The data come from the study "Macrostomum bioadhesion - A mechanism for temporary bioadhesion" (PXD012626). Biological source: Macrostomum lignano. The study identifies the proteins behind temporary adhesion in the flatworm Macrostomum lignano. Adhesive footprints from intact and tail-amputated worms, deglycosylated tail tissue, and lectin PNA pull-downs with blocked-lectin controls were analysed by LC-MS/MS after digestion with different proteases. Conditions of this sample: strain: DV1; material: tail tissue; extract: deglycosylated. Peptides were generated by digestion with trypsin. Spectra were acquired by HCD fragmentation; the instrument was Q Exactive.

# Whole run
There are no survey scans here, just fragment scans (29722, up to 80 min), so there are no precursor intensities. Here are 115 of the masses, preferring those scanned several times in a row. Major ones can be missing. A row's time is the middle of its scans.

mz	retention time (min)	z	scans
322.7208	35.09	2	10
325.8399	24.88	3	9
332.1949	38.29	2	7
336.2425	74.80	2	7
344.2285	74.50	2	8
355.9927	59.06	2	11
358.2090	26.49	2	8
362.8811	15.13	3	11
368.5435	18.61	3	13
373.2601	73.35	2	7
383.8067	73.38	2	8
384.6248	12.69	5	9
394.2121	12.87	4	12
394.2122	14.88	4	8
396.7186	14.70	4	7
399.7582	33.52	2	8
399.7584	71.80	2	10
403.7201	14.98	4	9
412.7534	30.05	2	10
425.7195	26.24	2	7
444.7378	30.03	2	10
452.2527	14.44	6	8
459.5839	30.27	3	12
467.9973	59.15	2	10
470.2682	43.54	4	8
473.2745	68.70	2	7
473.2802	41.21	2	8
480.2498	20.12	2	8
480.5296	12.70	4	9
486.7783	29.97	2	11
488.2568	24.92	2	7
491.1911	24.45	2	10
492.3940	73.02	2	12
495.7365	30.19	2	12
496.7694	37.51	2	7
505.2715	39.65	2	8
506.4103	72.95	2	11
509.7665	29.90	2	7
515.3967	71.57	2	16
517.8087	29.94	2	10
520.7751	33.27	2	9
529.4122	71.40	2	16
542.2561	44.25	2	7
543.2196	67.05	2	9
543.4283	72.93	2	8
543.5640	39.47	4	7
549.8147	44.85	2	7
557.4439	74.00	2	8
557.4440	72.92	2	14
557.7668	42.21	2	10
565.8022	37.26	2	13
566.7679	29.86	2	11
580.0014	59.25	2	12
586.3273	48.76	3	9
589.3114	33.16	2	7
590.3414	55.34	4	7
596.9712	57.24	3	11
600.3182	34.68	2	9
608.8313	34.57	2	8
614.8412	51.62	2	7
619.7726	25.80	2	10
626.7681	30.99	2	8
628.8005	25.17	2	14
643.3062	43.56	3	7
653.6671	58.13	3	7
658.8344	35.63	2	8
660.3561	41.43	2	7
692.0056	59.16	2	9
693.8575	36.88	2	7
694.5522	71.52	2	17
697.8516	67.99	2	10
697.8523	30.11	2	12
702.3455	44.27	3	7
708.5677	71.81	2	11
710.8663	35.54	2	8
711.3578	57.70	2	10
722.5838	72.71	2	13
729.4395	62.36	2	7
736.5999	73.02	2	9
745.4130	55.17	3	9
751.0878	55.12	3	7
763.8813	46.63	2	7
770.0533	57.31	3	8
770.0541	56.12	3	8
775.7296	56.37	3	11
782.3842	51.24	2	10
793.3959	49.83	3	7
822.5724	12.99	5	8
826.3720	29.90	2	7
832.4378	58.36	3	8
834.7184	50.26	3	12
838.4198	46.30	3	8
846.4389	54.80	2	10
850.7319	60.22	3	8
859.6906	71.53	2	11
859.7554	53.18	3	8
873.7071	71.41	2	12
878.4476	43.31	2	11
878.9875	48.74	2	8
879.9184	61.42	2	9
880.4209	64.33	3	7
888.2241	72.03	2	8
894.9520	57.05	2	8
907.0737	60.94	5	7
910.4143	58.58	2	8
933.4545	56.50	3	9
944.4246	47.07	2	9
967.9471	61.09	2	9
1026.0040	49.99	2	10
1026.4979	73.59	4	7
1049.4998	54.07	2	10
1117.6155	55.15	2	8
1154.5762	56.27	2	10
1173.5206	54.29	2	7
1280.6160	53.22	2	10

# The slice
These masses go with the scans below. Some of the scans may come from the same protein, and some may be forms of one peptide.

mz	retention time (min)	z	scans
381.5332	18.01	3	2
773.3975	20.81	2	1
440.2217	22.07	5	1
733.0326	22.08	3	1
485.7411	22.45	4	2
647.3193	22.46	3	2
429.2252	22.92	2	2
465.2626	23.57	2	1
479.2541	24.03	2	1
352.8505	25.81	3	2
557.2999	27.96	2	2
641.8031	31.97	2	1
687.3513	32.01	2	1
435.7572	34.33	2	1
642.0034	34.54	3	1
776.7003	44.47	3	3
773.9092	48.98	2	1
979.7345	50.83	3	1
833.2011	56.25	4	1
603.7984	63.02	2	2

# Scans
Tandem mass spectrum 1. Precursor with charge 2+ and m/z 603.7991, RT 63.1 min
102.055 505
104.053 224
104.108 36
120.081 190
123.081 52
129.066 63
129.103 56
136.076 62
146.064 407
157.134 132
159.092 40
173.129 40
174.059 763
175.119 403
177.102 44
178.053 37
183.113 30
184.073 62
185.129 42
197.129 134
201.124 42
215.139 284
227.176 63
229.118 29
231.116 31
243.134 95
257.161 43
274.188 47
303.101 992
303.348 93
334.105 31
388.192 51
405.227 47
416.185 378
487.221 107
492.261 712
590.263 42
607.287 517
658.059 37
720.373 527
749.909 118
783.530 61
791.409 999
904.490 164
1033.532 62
Explained peaks: 175.119 = y1 +R; 274.188 = y2 +V; 405.227 = y3 +M; 492.261 = y4 +S; 607.287 = y5 +D; 720.373 = y6 +L; 791.409 = y7 +A; 904.490 = y8 +I; 1033.532 = y9 +E; 174.059 = b1 +(ac)-M; 303.101 = b2 +E; 416.185 = b3 +I; 487.221 = b4 +A; 257.161 = y2-NH3; 590.263 = y5-NH3; 146.064 = a1; 388.192 = a3; 157.134 = IA-CO internal; 185.129 = IA internal; 201.124 = LD-CO internal; 215.139 = EI-CO internal; 229.118 = LD internal; 231.116 = MV internal; 243.134 = EI internal; 334.105 = DSM internal; 102.055 = immonium E; 104.053 = immonium M
Best hit: (ac)-MEIALDSMVR - near certain

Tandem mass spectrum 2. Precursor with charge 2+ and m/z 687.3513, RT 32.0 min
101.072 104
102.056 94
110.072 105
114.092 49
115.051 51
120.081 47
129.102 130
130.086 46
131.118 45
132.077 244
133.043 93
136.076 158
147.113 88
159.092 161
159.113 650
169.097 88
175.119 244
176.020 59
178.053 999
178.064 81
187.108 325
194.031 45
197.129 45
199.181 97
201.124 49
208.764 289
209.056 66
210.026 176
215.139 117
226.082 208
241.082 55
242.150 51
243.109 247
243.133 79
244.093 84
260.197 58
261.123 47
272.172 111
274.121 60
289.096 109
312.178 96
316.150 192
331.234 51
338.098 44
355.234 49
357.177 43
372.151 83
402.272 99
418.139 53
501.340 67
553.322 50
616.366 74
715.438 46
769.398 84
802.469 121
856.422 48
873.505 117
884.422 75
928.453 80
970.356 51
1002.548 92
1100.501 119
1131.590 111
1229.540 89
Explained peaks: 147.113 = y1 +K; 260.197 = y2 +I; 331.234 = y3 +A; 402.272 = y4 +A; 501.340 = y5 +V; 616.366 = y6 +D; 715.438 = y7 +V; 802.469 = y8 +S; 873.505 = y9 +A; 1002.548 = y10 +E; 1131.590 = y11 +E; 243.109 = b2 +NQ; 372.151 = b3 +E; 129.102 = y1-H2O; 130.086 = y1-NH3; 226.082 = b2-NH3; 101.072 = immonium Q; 102.056 = immonium E
Best hit: NQEEASVDVAAIK - near certain

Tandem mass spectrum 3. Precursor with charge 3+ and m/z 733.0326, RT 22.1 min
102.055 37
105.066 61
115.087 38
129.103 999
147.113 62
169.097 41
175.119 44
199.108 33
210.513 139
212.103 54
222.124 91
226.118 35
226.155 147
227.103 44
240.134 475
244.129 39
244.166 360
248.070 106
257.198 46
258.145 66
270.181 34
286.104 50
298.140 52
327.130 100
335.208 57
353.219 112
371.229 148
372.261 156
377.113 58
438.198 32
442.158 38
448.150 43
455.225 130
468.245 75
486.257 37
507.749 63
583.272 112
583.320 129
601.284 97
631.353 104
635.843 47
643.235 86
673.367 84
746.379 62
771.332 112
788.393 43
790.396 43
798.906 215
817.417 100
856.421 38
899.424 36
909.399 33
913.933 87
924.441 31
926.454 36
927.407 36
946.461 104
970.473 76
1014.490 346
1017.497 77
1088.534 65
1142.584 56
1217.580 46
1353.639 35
Explained peaks: 147.113 = y1 +K; 244.166 = y2 +P; 372.261 = y3 +K; 673.367 = y5 +WD; 788.393 = y6 +D; 1014.490 = y8 +PE; 507.749 = y8++; 1142.584 = y9 +K; 635.843 = y10++ +K; 798.906 = y13++ +PND; 856.421 = y14++ +D; 913.933 = y15++ +D; 970.473 = y16++ +I; 258.145 = b2 +EK; 371.229 = b3 +I; 486.257 = b4 +D; 601.284 = b5 +D; 927.407 = b8 +PND; 129.103 = y1-H2O; 226.155 = y2-H2O; 899.424 = y7-H2O; 790.396 = y13-NH3++; 240.134 = b2-H2O; 353.219 = b3-H2O; 468.245 = b4-H2O; 583.272 = b5-H2O; 909.399 = b8-H2O; 102.055 = a1; 199.108 = PE-CO internal; 212.103 = PN internal; 227.103 = PE internal; 244.129 = DK internal; 257.198 = KK internal; 327.130 = DPN internal; 442.158 = DDPN internal; 455.225 = PNDK internal; 583.320 = PNDKK internal; 643.235 = PEDWD internal; 771.332 = PEDWDK internal
Best hit: EKIDDPNDKKPEDWDKPK - near certain

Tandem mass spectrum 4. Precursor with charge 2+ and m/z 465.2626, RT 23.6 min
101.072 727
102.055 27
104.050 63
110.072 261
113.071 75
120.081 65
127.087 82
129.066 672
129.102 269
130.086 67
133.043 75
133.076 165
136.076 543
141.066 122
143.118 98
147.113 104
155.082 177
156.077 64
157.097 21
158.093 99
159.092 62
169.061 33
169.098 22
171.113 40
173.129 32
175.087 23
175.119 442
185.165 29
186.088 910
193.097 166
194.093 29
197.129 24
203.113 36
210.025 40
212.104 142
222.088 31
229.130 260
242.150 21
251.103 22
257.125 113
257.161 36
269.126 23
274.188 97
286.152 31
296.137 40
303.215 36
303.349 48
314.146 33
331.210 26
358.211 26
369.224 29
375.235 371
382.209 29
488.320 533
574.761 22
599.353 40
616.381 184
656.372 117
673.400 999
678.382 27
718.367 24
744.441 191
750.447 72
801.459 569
Explained peaks: 175.119 = y1 +R; 274.188 = y2 +V; 375.235 = y3 +T; 488.320 = y4 +L; 616.381 = y5 +Q; 673.400 = y6 +G; 744.441 = y7 +A; 801.459 = y8 +G; 129.066 = b2 +GA; 186.088 = b3 +G; 257.125 = b4 +A; 314.146 = b5 +G; 257.161 = y2-NH3; 358.211 = y3-NH3; 599.353 = y5-NH3; 656.372 = y6-NH3; 296.137 = b5-H2O; 101.072 = a2; 158.093 = a3; 229.130 = a4; 286.152 = a5; 242.150 = QL internal
Best hit: GAGAGQLTVR - near certain

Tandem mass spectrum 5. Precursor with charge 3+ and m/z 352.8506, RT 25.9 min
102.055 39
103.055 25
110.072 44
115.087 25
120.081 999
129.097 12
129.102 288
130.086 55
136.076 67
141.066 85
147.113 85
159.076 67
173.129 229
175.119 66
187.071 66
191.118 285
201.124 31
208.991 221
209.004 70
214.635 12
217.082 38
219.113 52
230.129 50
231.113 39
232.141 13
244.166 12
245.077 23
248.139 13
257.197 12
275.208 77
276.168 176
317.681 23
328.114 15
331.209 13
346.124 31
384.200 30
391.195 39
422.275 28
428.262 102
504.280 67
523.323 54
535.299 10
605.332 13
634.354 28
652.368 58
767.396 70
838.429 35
Explained peaks: 147.113 = y1 +K; 275.208 = y2 +K; 422.275 = y3 +F; 523.323 = y4 +T; 652.368 = y5 +E; 767.396 = y6 +D; 384.200 = y6++; 838.429 = y7 +A; 219.113 = b2 +AF; 129.102 = y1-H2O; 130.086 = y1-NH3; 257.197 = y2-H2O; 634.354 = y5-H2O; 317.681 = y5-H2O++; 191.118 = a2; 159.076 = AD-CO internal; 187.071 = AD internal; 217.082 = DE-CO internal; 245.077 = DE internal; 328.114 = DET-H2O internal; 346.124 = DET internal; 102.055 = immonium E; 120.081 = immonium F
Best hit: AFADETFKK - near certain

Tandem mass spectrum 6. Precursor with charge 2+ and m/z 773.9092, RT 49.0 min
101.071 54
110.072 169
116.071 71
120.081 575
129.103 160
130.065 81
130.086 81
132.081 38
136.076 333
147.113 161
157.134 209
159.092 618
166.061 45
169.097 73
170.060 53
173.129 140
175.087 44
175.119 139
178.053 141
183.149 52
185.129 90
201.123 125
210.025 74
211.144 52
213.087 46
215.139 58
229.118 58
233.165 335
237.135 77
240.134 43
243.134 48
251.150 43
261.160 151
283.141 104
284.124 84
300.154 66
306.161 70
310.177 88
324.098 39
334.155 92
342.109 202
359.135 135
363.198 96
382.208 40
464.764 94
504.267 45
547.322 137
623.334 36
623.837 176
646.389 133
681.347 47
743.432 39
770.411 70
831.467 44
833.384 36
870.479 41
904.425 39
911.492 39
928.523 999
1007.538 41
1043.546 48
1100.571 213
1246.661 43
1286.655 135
Explained peaks: 175.119 = y1 +R; 363.198 = y3 +ST; 547.322 = y5 +AL; 646.389 = y6 +V; 831.467 = y8 +GQ; 928.523 = y9 +P; 464.764 = y9++; 1043.546 = y10 +D; 1100.571 = y11 +G; 1286.655 = y12 +W; 261.160 = b2 +IF; 504.267 = b4 +WG; 911.492 = y9-NH3; 233.165 = a2; 157.134 = AL-CO internal; 173.129 = LS-CO internal; 185.129 = AL internal; 201.123 = LS internal; 213.087 = DP internal; 283.141 = PGQ internal; 306.161 = FW-CO internal; 334.155 = FW internal; 359.135 = WGD internal; 382.208 = PGQV internal; 101.071 = immonium Q; 120.081 = immonium F; 159.092 = immonium W
Best hit: IFWGDPGQVALSTR - near certain

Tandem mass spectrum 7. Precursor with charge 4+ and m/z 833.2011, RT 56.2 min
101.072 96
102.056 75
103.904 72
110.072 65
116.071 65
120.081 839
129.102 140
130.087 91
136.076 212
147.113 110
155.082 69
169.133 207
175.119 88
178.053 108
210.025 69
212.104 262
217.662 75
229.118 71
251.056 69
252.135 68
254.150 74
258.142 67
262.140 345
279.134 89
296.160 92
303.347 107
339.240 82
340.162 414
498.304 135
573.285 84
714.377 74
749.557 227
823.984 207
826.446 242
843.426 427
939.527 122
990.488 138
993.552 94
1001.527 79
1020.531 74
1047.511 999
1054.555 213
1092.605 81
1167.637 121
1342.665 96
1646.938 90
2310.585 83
Explained peaks: 147.113 = y1 +K; 262.140 = y2 +D; 573.285 = y5 +PVD; 826.446 = y7 +PR; 939.527 = y8 +L; 1054.555 = y9 +D; 1167.637 = y10 +L; 1646.938 = y15; 823.984 = y15++; 993.552 = y18++ +PNQ; 1092.605 = y20++ +PT; 498.304 = b4; 714.377 = b6 +SE; 843.426 = b7 +E; 990.488 = b8 +F; 1047.511 = b9 +G; 1342.665 = b12 +PPT; 129.102 = y1-H2O; 130.087 = y1-NH3; 155.082 = GP internal; 212.104 = PN internal; 229.118 = LD internal; 252.135 = GPP internal; 254.150 = PVG internal; 296.160 = PPT internal; 340.162 = PNQ internal; 101.072 = immonium Q; 102.056 = immonium E; 120.081 = immonium F
Best hit: LRLDSEEFGPPTPNQPVGLLLDLPRPVDDK at M+2 - near certain

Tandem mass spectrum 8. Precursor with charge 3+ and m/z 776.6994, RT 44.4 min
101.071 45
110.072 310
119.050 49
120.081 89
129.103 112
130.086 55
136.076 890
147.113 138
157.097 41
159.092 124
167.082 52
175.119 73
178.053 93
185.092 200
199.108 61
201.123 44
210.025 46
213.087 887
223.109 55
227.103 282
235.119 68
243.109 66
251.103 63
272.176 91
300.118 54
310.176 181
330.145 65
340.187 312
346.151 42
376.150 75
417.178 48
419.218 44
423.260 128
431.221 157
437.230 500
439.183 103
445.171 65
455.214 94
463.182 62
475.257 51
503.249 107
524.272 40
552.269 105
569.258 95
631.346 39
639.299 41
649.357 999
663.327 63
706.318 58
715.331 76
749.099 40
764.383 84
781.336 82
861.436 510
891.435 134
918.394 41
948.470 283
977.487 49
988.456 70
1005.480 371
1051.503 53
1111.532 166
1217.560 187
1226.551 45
Explained peaks: 147.113 = y1 +K; 310.176 = y2 +Y; 423.260 = y3 +L; 649.357 = y5 +PE; 764.383 = y6 +D; 861.436 = y7 +P; 431.221 = y7++; 948.470 = y8 +S; 1111.532 = y9 +Y; 1226.551 = y10 +D; 437.230 = b3 +WIH; 663.327 = b5 +PE; 891.435 = b7 +ID; 1005.480 = b8 +N; 1217.560 = b10 +PD; 129.103 = y1-H2O; 130.086 = y1-NH3; 631.346 = y5-H2O; 419.218 = b3-H2O; 988.456 = b8-NH3; 272.176 = a2; 977.487 = a8; 157.097 = SP-CO internal; 167.082 = SP-H2O internal; 185.092 = SP internal; 199.108 = PE-CO internal; 213.087 = PD internal; 223.109 = YS-CO internal; 227.103 = PE internal; 235.119 = HP internal; 251.103 = YS internal; 300.118 = SPD internal; 340.187 = PEI internal; 376.150 = PDY internal; 439.183 = PDPE internal; 455.214 = PEID internal; 463.182 = PDYS internal; 503.249 = PELY internal; 552.269 = PDPEL internal; 569.258 = PEIDN internal; 715.331 = PDPELY internal; 110.072 = immonium H; 136.076 = immonium Y; 159.092 = immonium W
Best hit: WIHPEIDNPDYSPDPELYK - near certain

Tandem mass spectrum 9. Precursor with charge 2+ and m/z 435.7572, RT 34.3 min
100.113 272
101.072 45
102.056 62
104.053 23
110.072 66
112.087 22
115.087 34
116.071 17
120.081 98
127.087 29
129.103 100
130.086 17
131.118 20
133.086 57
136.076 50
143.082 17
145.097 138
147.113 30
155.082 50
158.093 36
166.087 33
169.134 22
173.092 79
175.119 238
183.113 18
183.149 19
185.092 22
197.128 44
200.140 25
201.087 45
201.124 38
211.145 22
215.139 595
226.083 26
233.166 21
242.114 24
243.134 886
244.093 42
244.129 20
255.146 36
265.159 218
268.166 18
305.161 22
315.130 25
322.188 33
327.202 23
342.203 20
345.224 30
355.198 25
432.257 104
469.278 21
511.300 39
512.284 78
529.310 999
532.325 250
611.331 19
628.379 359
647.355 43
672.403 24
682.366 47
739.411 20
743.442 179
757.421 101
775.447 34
Explained peaks: 175.119 = y1 +R; 345.224 = y3 +GL; 432.257 = y4 +S; 529.310 = y5 +P; 265.159 = y5++; 628.379 = y6 +V; 757.421 = y7 +E; 243.134 = b2 +LE; 342.203 = b3 +V; 158.093 = y1-NH3; 511.300 = y5-H2O; 512.284 = y5-NH3; 739.411 = y7-H2O; 215.139 = a2; 169.134 = VP-CO internal; 185.092 = PS internal; 197.128 = VP internal; 242.114 = PSG internal; 355.198 = PSGL internal; 102.056 = immonium E; 112.087 = immonium R-NH3
Best hit: LEVPSGLR - near certain

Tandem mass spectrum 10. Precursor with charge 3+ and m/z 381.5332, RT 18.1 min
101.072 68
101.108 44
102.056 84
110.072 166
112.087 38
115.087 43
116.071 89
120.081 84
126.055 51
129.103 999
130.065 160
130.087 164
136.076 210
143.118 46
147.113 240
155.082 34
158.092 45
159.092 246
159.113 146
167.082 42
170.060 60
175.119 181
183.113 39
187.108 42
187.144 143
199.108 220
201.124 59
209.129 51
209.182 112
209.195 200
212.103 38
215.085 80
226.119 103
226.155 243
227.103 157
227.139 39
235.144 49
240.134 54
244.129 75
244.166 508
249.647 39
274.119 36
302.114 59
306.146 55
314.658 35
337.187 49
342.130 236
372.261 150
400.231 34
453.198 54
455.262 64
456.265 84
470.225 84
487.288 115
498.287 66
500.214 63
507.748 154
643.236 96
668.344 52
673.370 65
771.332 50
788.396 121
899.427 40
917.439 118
Relative to scan 3, this peptide measures about 1054.50 Da lighter. The peaks in common include scan 3's y1, y2, y3, y5, y6 and y8++.
Explained peaks: 147.113 = y1 +K; 244.166 = y2 +P; 372.261 = y3 +K; 487.288 = y4 +D; 673.370 = y5 +W; 337.187 = y5++; 788.396 = y6 +D; 917.439 = y7 +E; 507.748 = y8++ +P; 226.155 = b2 +KP; 470.225 = b4 +ED; 771.332 = b6 +WD; 899.427 = b7 +K; 129.103 = y1-H2O; 130.087 = y1-NH3; 227.139 = y2-NH3; 235.144 = y4-H2O++; 209.129 = b2-NH3; 453.198 = b4-NH3; 227.103 = b4-NH3++; 101.108 = a1; 342.130 = PED internal; 643.236 = PEDWD internal; 102.056 = immonium E; 159.092 = immonium W
Best hit: KPEDWDKPK - near certain

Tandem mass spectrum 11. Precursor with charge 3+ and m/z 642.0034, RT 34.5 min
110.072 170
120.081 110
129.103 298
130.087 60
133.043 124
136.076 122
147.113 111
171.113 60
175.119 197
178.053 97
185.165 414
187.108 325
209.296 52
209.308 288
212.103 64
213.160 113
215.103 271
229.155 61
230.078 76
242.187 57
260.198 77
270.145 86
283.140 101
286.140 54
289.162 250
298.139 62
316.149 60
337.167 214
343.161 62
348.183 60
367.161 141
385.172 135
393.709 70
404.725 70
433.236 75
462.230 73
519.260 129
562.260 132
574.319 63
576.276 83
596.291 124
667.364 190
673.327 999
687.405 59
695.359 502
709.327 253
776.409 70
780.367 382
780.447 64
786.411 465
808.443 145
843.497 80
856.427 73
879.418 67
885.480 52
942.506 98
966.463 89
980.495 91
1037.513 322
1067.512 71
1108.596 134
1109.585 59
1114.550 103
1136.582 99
Explained peaks: 147.113 = y1 +K; 260.198 = y2 +I; 574.319 = y5 +GQE; 687.405 = y6 +L; 843.497 = y8 +GV; 776.409 = y15++; 856.427 = y16++ +C(cam); 213.160 = b2 +IV; 129.103 = y1-H2O; 130.087 = y1-NH3; 242.187 = y2-H2O; 695.359 = b14-H2O++; 185.165 = a2; 110.072 = immonium H; 133.043 = immonium C(cam)
Best hit: IVC(cam)SGEGLHQGVLGQEIK - very likely

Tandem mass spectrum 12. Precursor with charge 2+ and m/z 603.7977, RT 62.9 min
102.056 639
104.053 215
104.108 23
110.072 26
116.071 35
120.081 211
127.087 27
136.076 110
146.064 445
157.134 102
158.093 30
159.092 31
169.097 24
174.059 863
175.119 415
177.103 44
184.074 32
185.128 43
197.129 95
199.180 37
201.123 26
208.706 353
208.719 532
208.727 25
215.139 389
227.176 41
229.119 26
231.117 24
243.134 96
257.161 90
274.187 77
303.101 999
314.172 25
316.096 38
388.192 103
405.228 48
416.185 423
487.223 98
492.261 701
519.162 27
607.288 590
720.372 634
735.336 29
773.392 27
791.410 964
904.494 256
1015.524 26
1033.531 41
Same precursor as scan 1 and at about the same time. The peaks in common include that scan's y2, y3, y4, y5, y6, y7, y8 and y9.
Explained peaks: 175.119 = y1 +R; 274.187 = y2 +V; 405.228 = y3 +M; 492.261 = y4 +S; 607.288 = y5 +D; 720.372 = y6 +L; 791.410 = y7 +A; 904.494 = y8 +I; 1033.531 = y9 +E; 174.059 = b1 +(ac)-M; 303.101 = b2 +E; 416.185 = b3 +I; 487.223 = b4 +A; 158.093 = y1-NH3; 257.161 = y2-NH3; 773.392 = y7-H2O; 1015.524 = y9-H2O; 146.064 = a1; 388.192 = a3; 157.134 = IA-CO internal; 185.128 = IA internal; 201.123 = LD-CO internal; 215.139 = EI-CO internal; 229.119 = LD internal; 231.117 = MV internal; 243.134 = EI internal; 314.172 = EIA internal; 102.056 = immonium E; 104.053 = immonium M
Best hit: (ac)-MEIALDSMVR - near certain

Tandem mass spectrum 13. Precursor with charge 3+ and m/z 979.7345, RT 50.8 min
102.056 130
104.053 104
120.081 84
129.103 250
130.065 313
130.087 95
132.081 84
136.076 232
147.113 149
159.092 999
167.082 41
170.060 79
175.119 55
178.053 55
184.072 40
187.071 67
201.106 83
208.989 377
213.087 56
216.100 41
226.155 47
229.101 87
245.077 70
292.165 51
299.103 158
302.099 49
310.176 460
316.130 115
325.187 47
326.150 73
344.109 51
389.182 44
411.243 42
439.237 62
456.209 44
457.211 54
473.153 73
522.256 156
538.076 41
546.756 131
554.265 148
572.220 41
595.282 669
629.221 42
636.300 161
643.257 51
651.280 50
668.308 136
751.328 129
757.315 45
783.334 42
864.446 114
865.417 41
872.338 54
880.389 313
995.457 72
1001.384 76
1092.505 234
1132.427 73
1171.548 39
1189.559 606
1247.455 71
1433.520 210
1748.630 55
Explained peaks: 147.113 = y1 +K; 310.176 = y2 +Y; 522.256 = y4 +PD; 636.300 = y5 +N; 751.328 = y6 +D; 995.457 = y8 +MI; 1092.505 = y9 +P; 546.756 = y9++; 1189.559 = y10 +P; 595.282 = y10++; 226.155 = b2 +KP; 456.209 = b4 +DD; 757.315 = b6 +WD; 872.338 = b7 +D; 1001.384 = b8 +E; 1132.427 = b9 +M; 1247.455 = b10 +D; 1433.520 = b12 +GE; 1748.630 = b14 +WE; 129.103 = y1-H2O; 130.087 = y1-NH3; 292.165 = y2-H2O; 1171.548 = y10-H2O; 187.071 = GE internal; 201.106 = PM-CO internal; 213.087 = PD internal; 229.101 = PM internal; 245.077 = DE internal; 302.099 = DGE internal; 316.130 = EW internal; 439.237 = PPMI internal; 457.211 = PMID internal; 554.265 = PPMID internal; 629.221 = PDDWD internal; 668.308 = PPMIDN internal; 102.056 = immonium E; 104.053 = immonium M; 136.076 = immonium Y; 159.092 = immonium W
Best hit: KPDDWDDEMDGEWEPPMIDNPDYK - near certain

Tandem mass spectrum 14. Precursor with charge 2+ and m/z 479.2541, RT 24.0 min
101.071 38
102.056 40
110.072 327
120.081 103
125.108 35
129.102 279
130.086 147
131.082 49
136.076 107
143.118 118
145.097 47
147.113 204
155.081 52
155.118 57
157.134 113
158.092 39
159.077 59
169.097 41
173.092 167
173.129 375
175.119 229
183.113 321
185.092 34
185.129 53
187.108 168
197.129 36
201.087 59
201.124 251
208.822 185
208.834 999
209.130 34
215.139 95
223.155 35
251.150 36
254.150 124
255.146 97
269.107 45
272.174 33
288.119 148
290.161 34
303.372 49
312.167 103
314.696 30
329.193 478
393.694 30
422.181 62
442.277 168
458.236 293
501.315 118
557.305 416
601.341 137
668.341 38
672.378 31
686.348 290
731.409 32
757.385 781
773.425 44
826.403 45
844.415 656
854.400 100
Explained peaks: 175.119 = y1 +R; 272.174 = y2 +P; 329.193 = y3 +G; 458.236 = y4 +E; 557.305 = y5 +V; 757.385 = y7 +AE; 844.415 = y8 +S; 201.124 = b2 +LS; 158.092 = y1-NH3; 255.146 = y2-NH3; 312.167 = y3-NH3; 668.341 = y6-H2O; 826.403 = y8-H2O; 183.113 = b2-H2O; 254.150 = b3-H2O; 173.129 = a2; 131.082 = SA-CO internal; 155.081 = GP internal; 159.077 = SA internal; 173.092 = AE-CO internal; 201.087 = AE internal; 288.119 = SAE internal; 102.056 = immonium E
Best hit: LSAEVEGPR - near certain

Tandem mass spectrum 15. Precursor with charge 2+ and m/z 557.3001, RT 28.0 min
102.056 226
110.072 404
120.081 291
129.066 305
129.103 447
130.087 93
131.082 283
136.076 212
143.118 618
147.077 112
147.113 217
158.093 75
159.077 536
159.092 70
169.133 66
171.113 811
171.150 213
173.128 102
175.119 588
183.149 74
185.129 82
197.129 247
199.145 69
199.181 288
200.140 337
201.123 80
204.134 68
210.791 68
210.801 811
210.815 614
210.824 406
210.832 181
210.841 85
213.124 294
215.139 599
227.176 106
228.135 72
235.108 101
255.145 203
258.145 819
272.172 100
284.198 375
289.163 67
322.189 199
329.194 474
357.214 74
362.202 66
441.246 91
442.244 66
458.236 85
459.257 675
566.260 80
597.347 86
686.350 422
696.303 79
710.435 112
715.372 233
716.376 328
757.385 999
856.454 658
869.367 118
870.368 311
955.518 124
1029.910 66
Explained peaks: 175.119 = y1 +R; 272.172 = y2 +P; 329.194 = y3 +G; 458.236 = y4 +E; 686.350 = y6 +EV; 757.385 = y7 +A; 856.454 = y8 +V; 955.518 = y9 +V; 159.077 = b2 +SA; 258.145 = b3 +V; 357.214 = b4 +V; 158.093 = y1-NH3; 255.145 = y2-NH3; 131.082 = a2; 102.056 = immonium E
Best hit: SAVVAEVEGPR - near certain

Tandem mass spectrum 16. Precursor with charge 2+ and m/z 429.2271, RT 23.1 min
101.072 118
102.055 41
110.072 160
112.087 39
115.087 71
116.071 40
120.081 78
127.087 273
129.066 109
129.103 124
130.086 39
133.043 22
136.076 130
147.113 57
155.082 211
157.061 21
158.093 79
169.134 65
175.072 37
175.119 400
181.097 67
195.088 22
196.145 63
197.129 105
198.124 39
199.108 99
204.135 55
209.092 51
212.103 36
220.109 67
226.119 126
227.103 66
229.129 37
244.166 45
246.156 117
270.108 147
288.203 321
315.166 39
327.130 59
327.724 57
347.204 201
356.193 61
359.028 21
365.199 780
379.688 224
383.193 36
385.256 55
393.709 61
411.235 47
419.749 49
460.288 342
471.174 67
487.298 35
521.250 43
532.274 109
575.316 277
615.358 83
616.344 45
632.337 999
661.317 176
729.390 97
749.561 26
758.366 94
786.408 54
Explained peaks: 175.119 = y1 +R; 246.156 = y2 +A; 347.204 = y3 +T; 460.288 = y4 +L; 575.316 = y5 +D; 632.337 = y6 +G; 729.390 = y7 +P; 365.199 = y7++; 786.408 = y8 +G; 393.709 = y8++; 129.066 = b2 +AG; 226.119 = b3 +P; 158.093 = y1-NH3; 229.129 = y2-NH3; 356.193 = y7-H2O++; 101.072 = a2; 198.124 = a3; 127.087 = GP-CO internal; 155.082 = GP internal; 212.103 = GPG internal; 270.108 = PGD internal; 327.130 = GPGD internal; 383.193 = PGDL internal; 112.087 = immonium R-NH3
Best hit: AGPGDLTAR - near certain

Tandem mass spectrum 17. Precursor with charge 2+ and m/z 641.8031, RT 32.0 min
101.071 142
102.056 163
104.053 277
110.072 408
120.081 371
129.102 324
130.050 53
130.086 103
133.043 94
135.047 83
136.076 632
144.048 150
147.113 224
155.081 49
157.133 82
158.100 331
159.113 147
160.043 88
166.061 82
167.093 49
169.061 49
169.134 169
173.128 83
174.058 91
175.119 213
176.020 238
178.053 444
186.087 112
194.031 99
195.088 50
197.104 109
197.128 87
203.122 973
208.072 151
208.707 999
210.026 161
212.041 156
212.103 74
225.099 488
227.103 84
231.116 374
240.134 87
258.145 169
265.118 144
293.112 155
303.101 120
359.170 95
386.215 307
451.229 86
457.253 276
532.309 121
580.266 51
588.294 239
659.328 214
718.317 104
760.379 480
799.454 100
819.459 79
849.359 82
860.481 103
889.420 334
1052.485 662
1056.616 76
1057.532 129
Explained peaks: 175.119 = y1 +R; 386.215 = y4 +GPG; 457.253 = y5 +A; 588.294 = y6 +M; 659.328 = y7 +A; 760.379 = y8 +T; 889.420 = y9 +E; 1052.485 = y10 +Y; 231.116 = b2 +MV; 203.122 = a2; 212.103 = GPG internal; 102.056 = immonium E; 104.053 = immonium M; 136.076 = immonium Y
Best hit: MVYETAMAGPGR - near certain

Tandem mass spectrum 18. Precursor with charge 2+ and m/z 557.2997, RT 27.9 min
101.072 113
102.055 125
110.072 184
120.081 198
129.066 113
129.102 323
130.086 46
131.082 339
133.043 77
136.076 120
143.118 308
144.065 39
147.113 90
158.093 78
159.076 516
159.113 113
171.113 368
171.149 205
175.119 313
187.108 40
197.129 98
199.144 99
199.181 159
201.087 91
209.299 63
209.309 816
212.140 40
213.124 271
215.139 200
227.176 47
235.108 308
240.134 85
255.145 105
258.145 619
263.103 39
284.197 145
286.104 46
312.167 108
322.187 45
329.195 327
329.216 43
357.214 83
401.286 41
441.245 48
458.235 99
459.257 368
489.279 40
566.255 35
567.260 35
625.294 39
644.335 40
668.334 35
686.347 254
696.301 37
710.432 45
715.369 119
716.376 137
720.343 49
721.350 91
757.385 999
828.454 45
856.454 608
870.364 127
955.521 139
Same precursor as scan 15 and at about the same time. The peaks in common include that scan's b4, y1, y3, y4, y6, y7, y8 and y9.
Explained peaks: 175.119 = y1 +R; 329.195 = y3 +GP; 458.235 = y4 +E; 686.347 = y6 +EV; 757.385 = y7 +A; 856.454 = y8 +V; 955.521 = y9 +V; 159.076 = b2 +SA; 258.145 = b3 +V; 357.214 = b4 +V; 158.093 = y1-NH3; 255.145 = y2-NH3; 312.167 = y3-NH3; 668.334 = y6-H2O; 240.134 = b3-H2O; 131.082 = a2; 329.216 = a4; 143.118 = AV-CO internal; 171.113 = AV internal; 171.149 = VV-CO internal; 199.144 = VV internal; 201.087 = AE internal; 102.055 = immonium E
Best hit: SAVVAEVEGPR - near certain

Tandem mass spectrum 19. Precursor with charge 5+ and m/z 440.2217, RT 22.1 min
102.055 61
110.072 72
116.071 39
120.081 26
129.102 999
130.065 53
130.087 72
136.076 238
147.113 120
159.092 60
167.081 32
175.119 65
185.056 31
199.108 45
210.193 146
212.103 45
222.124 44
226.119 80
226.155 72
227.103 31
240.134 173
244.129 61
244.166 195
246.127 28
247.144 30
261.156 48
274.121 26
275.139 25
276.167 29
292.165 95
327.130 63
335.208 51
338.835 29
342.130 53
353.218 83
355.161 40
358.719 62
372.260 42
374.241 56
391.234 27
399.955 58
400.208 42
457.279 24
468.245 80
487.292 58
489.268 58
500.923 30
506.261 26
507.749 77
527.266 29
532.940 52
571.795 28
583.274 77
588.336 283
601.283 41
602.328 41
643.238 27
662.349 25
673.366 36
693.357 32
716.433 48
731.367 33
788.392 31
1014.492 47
Same neutral mass as scan 3, at another charge and at about the same time. Recurring here: scan 3's b5, y1, y2, y3, y5, y6, y8 and y8++.
Explained peaks: 147.113 = y1 +K; 244.166 = y2 +P; 372.260 = y3 +K; 487.292 = y4 +D; 673.366 = y5 +W; 788.392 = y6 +D; 1014.492 = y8 +PE; 507.749 = y8++; 338.835 = y8+++; 571.795 = y9++ +K; 693.357 = y11++ +DK; 532.940 = y13+++ +PN; 601.283 = b5; 129.102 = y1-H2O; 130.087 = y1-NH3; 226.155 = y2-H2O; 240.134 = b2-H2O; 353.218 = b3-H2O; 468.245 = b4-H2O; 583.274 = b5-H2O; 102.055 = a1; 327.130 = DPN internal; 342.130 = PED internal; 527.266 = WDKP internal; 643.238 = PEDWD internal; 159.092 = immonium W
Best hit: EKIDDPNDKKPEDWDKPK - near certain

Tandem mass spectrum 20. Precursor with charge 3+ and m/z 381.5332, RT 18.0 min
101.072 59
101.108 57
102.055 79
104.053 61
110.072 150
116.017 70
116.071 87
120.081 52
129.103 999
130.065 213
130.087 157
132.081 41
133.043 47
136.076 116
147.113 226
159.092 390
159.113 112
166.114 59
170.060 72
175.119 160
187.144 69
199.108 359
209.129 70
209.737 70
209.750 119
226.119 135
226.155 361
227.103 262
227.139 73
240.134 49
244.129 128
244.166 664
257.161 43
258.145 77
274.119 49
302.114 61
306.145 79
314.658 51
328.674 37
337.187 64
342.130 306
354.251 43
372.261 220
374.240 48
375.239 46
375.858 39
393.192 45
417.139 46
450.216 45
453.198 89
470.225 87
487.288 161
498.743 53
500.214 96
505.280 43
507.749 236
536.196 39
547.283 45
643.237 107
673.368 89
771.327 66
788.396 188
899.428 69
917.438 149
Same precursor as scan 10 and at about the same time. Recurring here: that scan's y2, y3, y4, y5, y5++, y6, y7 and y8++.
Explained peaks: 147.113 = y1 +K; 244.166 = y2 +P; 372.261 = y3 +K; 487.288 = y4 +D; 673.368 = y5 +W; 337.187 = y5++; 788.396 = y6 +D; 917.438 = y7 +E; 507.749 = y8++ +P; 226.155 = b2 +KP; 470.225 = b4 +ED; 771.327 = b6 +WD; 899.428 = b7 +K; 450.216 = b7++; 498.743 = b8++ +P; 129.103 = y1-H2O; 130.087 = y1-NH3; 227.139 = y2-NH3; 354.251 = y3-H2O; 328.674 = y5-NH3++; 209.129 = b2-NH3; 453.198 = b4-NH3; 227.103 = b4-NH3++; 101.108 = a1; 375.858 = p-NH3+++; 244.129 = DK internal; 274.119 = DW-CO internal; 302.114 = DW internal; 342.130 = PED internal; 417.139 = DWD internal; 643.237 = PEDWD internal; 102.055 = immonium E; 159.092 = immonium W
Best hit: KPEDWDKPK - near certain

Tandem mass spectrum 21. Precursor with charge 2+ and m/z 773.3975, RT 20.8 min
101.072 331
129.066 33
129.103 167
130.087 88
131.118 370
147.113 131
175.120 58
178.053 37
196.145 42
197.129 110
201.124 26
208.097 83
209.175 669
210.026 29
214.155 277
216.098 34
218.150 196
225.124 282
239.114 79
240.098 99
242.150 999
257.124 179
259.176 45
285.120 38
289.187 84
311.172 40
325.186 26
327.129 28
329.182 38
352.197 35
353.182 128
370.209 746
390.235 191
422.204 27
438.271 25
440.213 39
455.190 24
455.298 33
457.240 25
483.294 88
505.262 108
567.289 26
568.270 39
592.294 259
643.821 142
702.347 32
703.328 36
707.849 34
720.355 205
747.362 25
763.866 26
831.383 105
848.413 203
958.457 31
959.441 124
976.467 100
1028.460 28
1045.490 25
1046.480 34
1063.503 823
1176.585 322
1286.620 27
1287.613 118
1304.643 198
Explained peaks: 147.113 = y1 +K; 218.150 = y2 +A; 289.187 = y3 +A; 390.235 = y4 +T; 505.262 = y5 +D; 592.294 = y6 +S; 720.355 = y7 +Q; 848.413 = y8 +Q; 976.467 = y9 +Q; 1063.503 = y10 +S; 1176.585 = y11 +I; 1304.643 = y12 +Q; 242.150 = b2 +LQ; 370.209 = b3 +Q; 483.294 = b4 +I; 129.103 = y1-H2O; 130.087 = y1-NH3; 201.124 = y2-NH3; 702.347 = y7-H2O; 703.328 = y7-NH3; 831.383 = y8-NH3; 958.457 = y9-H2O; 959.441 = y9-NH3; 1045.490 = y10-H2O; 1046.480 = y10-NH3; 1287.613 = y12-NH3; 643.821 = y12-H2O++; 707.849 = y13-H2O++; 225.124 = b2-NH3; 352.197 = b3-H2O; 353.182 = b3-NH3; 214.155 = a2; 455.298 = a4; 216.098 = SQ internal; 257.124 = QQ internal; 311.172 = QIS-H2O internal; 329.182 = QIS internal; 457.240 = QQIS internal; 101.072 = immonium Q
Best hit: LQQISQQQSDTAAK - near certain

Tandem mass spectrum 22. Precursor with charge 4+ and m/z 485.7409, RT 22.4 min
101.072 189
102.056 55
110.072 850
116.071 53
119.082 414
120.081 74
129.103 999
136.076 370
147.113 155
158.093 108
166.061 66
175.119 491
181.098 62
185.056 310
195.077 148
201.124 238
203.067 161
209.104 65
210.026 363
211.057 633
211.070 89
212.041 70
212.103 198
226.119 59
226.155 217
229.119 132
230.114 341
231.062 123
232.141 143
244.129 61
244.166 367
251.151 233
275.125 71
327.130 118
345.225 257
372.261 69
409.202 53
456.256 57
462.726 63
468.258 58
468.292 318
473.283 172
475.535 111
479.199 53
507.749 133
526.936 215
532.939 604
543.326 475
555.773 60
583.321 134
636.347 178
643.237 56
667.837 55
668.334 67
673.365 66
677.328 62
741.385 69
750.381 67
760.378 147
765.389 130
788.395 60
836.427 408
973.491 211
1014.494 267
Against scan 19, the neutral mass is about 257.14 Da lighter. The peaks in common include that scan's y1, y2, y3, y5, y6, y8, y8++ and y13+++.
Explained peaks: 147.113 = y1 +K; 244.166 = y2 +P; 372.261 = y3 +K; 673.365 = y5 +WD; 788.395 = y6 +D; 1014.494 = y8 +PE; 507.749 = y8++; 750.381 = y12++; 532.939 = y13+++ +P; 229.119 = b2 +ID; 129.103 = y1-H2O; 226.155 = y2-H2O; 201.124 = a2; 102.056 = immonium E
Best hit: IDDPNDKKPEDWDKPK - near certain

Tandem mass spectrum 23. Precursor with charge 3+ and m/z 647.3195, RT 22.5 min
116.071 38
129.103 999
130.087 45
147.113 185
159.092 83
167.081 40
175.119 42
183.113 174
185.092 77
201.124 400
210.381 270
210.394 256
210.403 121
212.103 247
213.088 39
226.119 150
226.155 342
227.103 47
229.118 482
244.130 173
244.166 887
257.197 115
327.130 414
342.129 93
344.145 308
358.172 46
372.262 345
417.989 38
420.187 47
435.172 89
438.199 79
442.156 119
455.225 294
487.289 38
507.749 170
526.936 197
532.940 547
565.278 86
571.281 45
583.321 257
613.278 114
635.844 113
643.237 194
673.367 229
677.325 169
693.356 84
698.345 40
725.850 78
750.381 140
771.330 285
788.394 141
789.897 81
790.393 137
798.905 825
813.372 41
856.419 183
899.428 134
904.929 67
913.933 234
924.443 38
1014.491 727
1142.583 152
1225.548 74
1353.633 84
The same neutral mass as scan 22, in a different charge state and at about the same time. The peaks in common include that scan's y2, y3, y5, y6, y8, y8++, y12++ and y13+++.
Explained peaks: 147.113 = y1 +K; 244.166 = y2 +P; 372.262 = y3 +K; 487.289 = y4 +D; 673.367 = y5 +W; 788.394 = y6 +D; 1014.491 = y8 +PE; 507.749 = y8++; 1142.583 = y9 +K; 635.844 = y10++ +K; 693.356 = y11++ +D; 750.381 = y12++ +N; 798.905 = y13++ +P; 532.940 = y13+++; 856.419 = y14++ +D; 571.281 = y14+++; 913.933 = y15++ +D; 229.118 = b2 +ID; 344.145 = b3 +D; 129.103 = y1-H2O; 130.087 = y1-NH3; 226.155 = y2-H2O; 899.428 = y7-H2O; 789.897 = y13-H2O++; 790.393 = y13-NH3++; 904.929 = y15-H2O++; 201.124 = a2; 185.092 = DP-CO internal; 212.103 = PN internal; 213.088 = DP internal; 227.103 = PE internal; 244.130 = DK internal; 257.197 = KK internal; 327.130 = DPN internal; 342.129 = PED internal; 358.172 = NDK internal; 442.156 = DDPN internal; 455.225 = PNDK internal; 583.321 = PNDKK internal; 643.237 = PEDWD internal; 771.330 = PEDWDK internal; 159.092 = immonium W
Best hit: IDDPNDKKPEDWDKPK - near certain

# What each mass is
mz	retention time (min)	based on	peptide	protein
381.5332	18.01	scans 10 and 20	KPEDWDKPK	Calreticulin (A0A267FN87)
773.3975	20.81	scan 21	LQQISQQQSDTAAK	Mitochondrial import inner membrane translocase subunit (A0A267FYI7)
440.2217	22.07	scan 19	EKIDDPNDKKPEDWDKPK	Calreticulin (A0A267FN87)
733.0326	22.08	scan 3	EKIDDPNDKKPEDWDKPK	Calreticulin (A0A267FN87)
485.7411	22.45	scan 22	IDDPNDKKPEDWDKPK	Calreticulin (A0A267FN87)
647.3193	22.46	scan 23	IDDPNDKKPEDWDKPK	Calreticulin (A0A267FN87)
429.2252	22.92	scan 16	AGPGDLTAR	Calponin-homology (CH) domain-containing protein (A0A1I8GUL0)
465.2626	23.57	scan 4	GAGAGQLTVR	Calponin-homology (CH) domain-containing protein (A0A1I8GUL0)
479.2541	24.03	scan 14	LSAEVEGPR	Calponin-homology (CH) domain-containing protein (A0A1I8GUL0)
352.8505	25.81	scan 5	AFADETFKK	Calreticulin (A0A267FN87)
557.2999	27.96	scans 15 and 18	SAVVAEVEGPR	Calponin-homology (CH) domain-containing protein (A0A1I8GUL0)
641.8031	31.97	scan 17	MVYETAMAGPGR	Calponin-homology (CH) domain-containing protein (A0A1I8GUL0)
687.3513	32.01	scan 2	NQEEASVDVAAIK	Calponin-homology (CH) domain-containing protein (A0A1I8GUL0)
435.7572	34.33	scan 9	LEVPSGLR	Calponin-homology (CH) domain-containing protein (A0A1I8GUL0)
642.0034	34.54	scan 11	IVC(cam)SGEGLHQGVLGQEIK	Calponin-homology (CH) domain-containing protein (A0A1I8GUL0)
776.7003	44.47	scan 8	WIHPEIDNPDYSPDPELYK	Calreticulin (A0A267FN87)
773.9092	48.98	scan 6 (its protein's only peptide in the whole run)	IFWGDPGQVALSTR	Uncharacterized protein (A0A267GAT7) (rests on one peptide)
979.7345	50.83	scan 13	KPDDWDDEMDGEWEPPMIDNPDYK	Calreticulin (A0A267FN87)
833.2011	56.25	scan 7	LRLDSEEFGPPTPNQPVGLLLDLPRPVDDK at M+2	Calponin-homology (CH) domain-containing protein (A0A1I8GUL0)
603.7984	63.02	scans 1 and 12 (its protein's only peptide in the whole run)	(ac)-MEIALDSMVR	Dolichyl-diphosphooligosaccharide-protein glycosyltransferase subunit TMEM258 (A0A267FY93) (rests on one peptide)

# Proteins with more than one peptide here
- Scans 2, 4, 7, 9, 11, 14, 15, 16, 17 and 18: 9 peptides of Calponin-homology (CH) domain-containing protein (A0A1I8GUL0). These scans cover residues 338-378, 432-439, 602-614, 981-1001, 1131-1148, 1156-1164 and 1250-1259 of its 1344 residues.
- Scans 3, 5, 8, 10, 13, 19, 20, 22 and 23: 6 peptides of Calreticulin (BOX15_Mlig004264g3, A0A267FN87). These scans cover residues 222-239, 248-271, 288-306 and 340-348 of its 406 residues.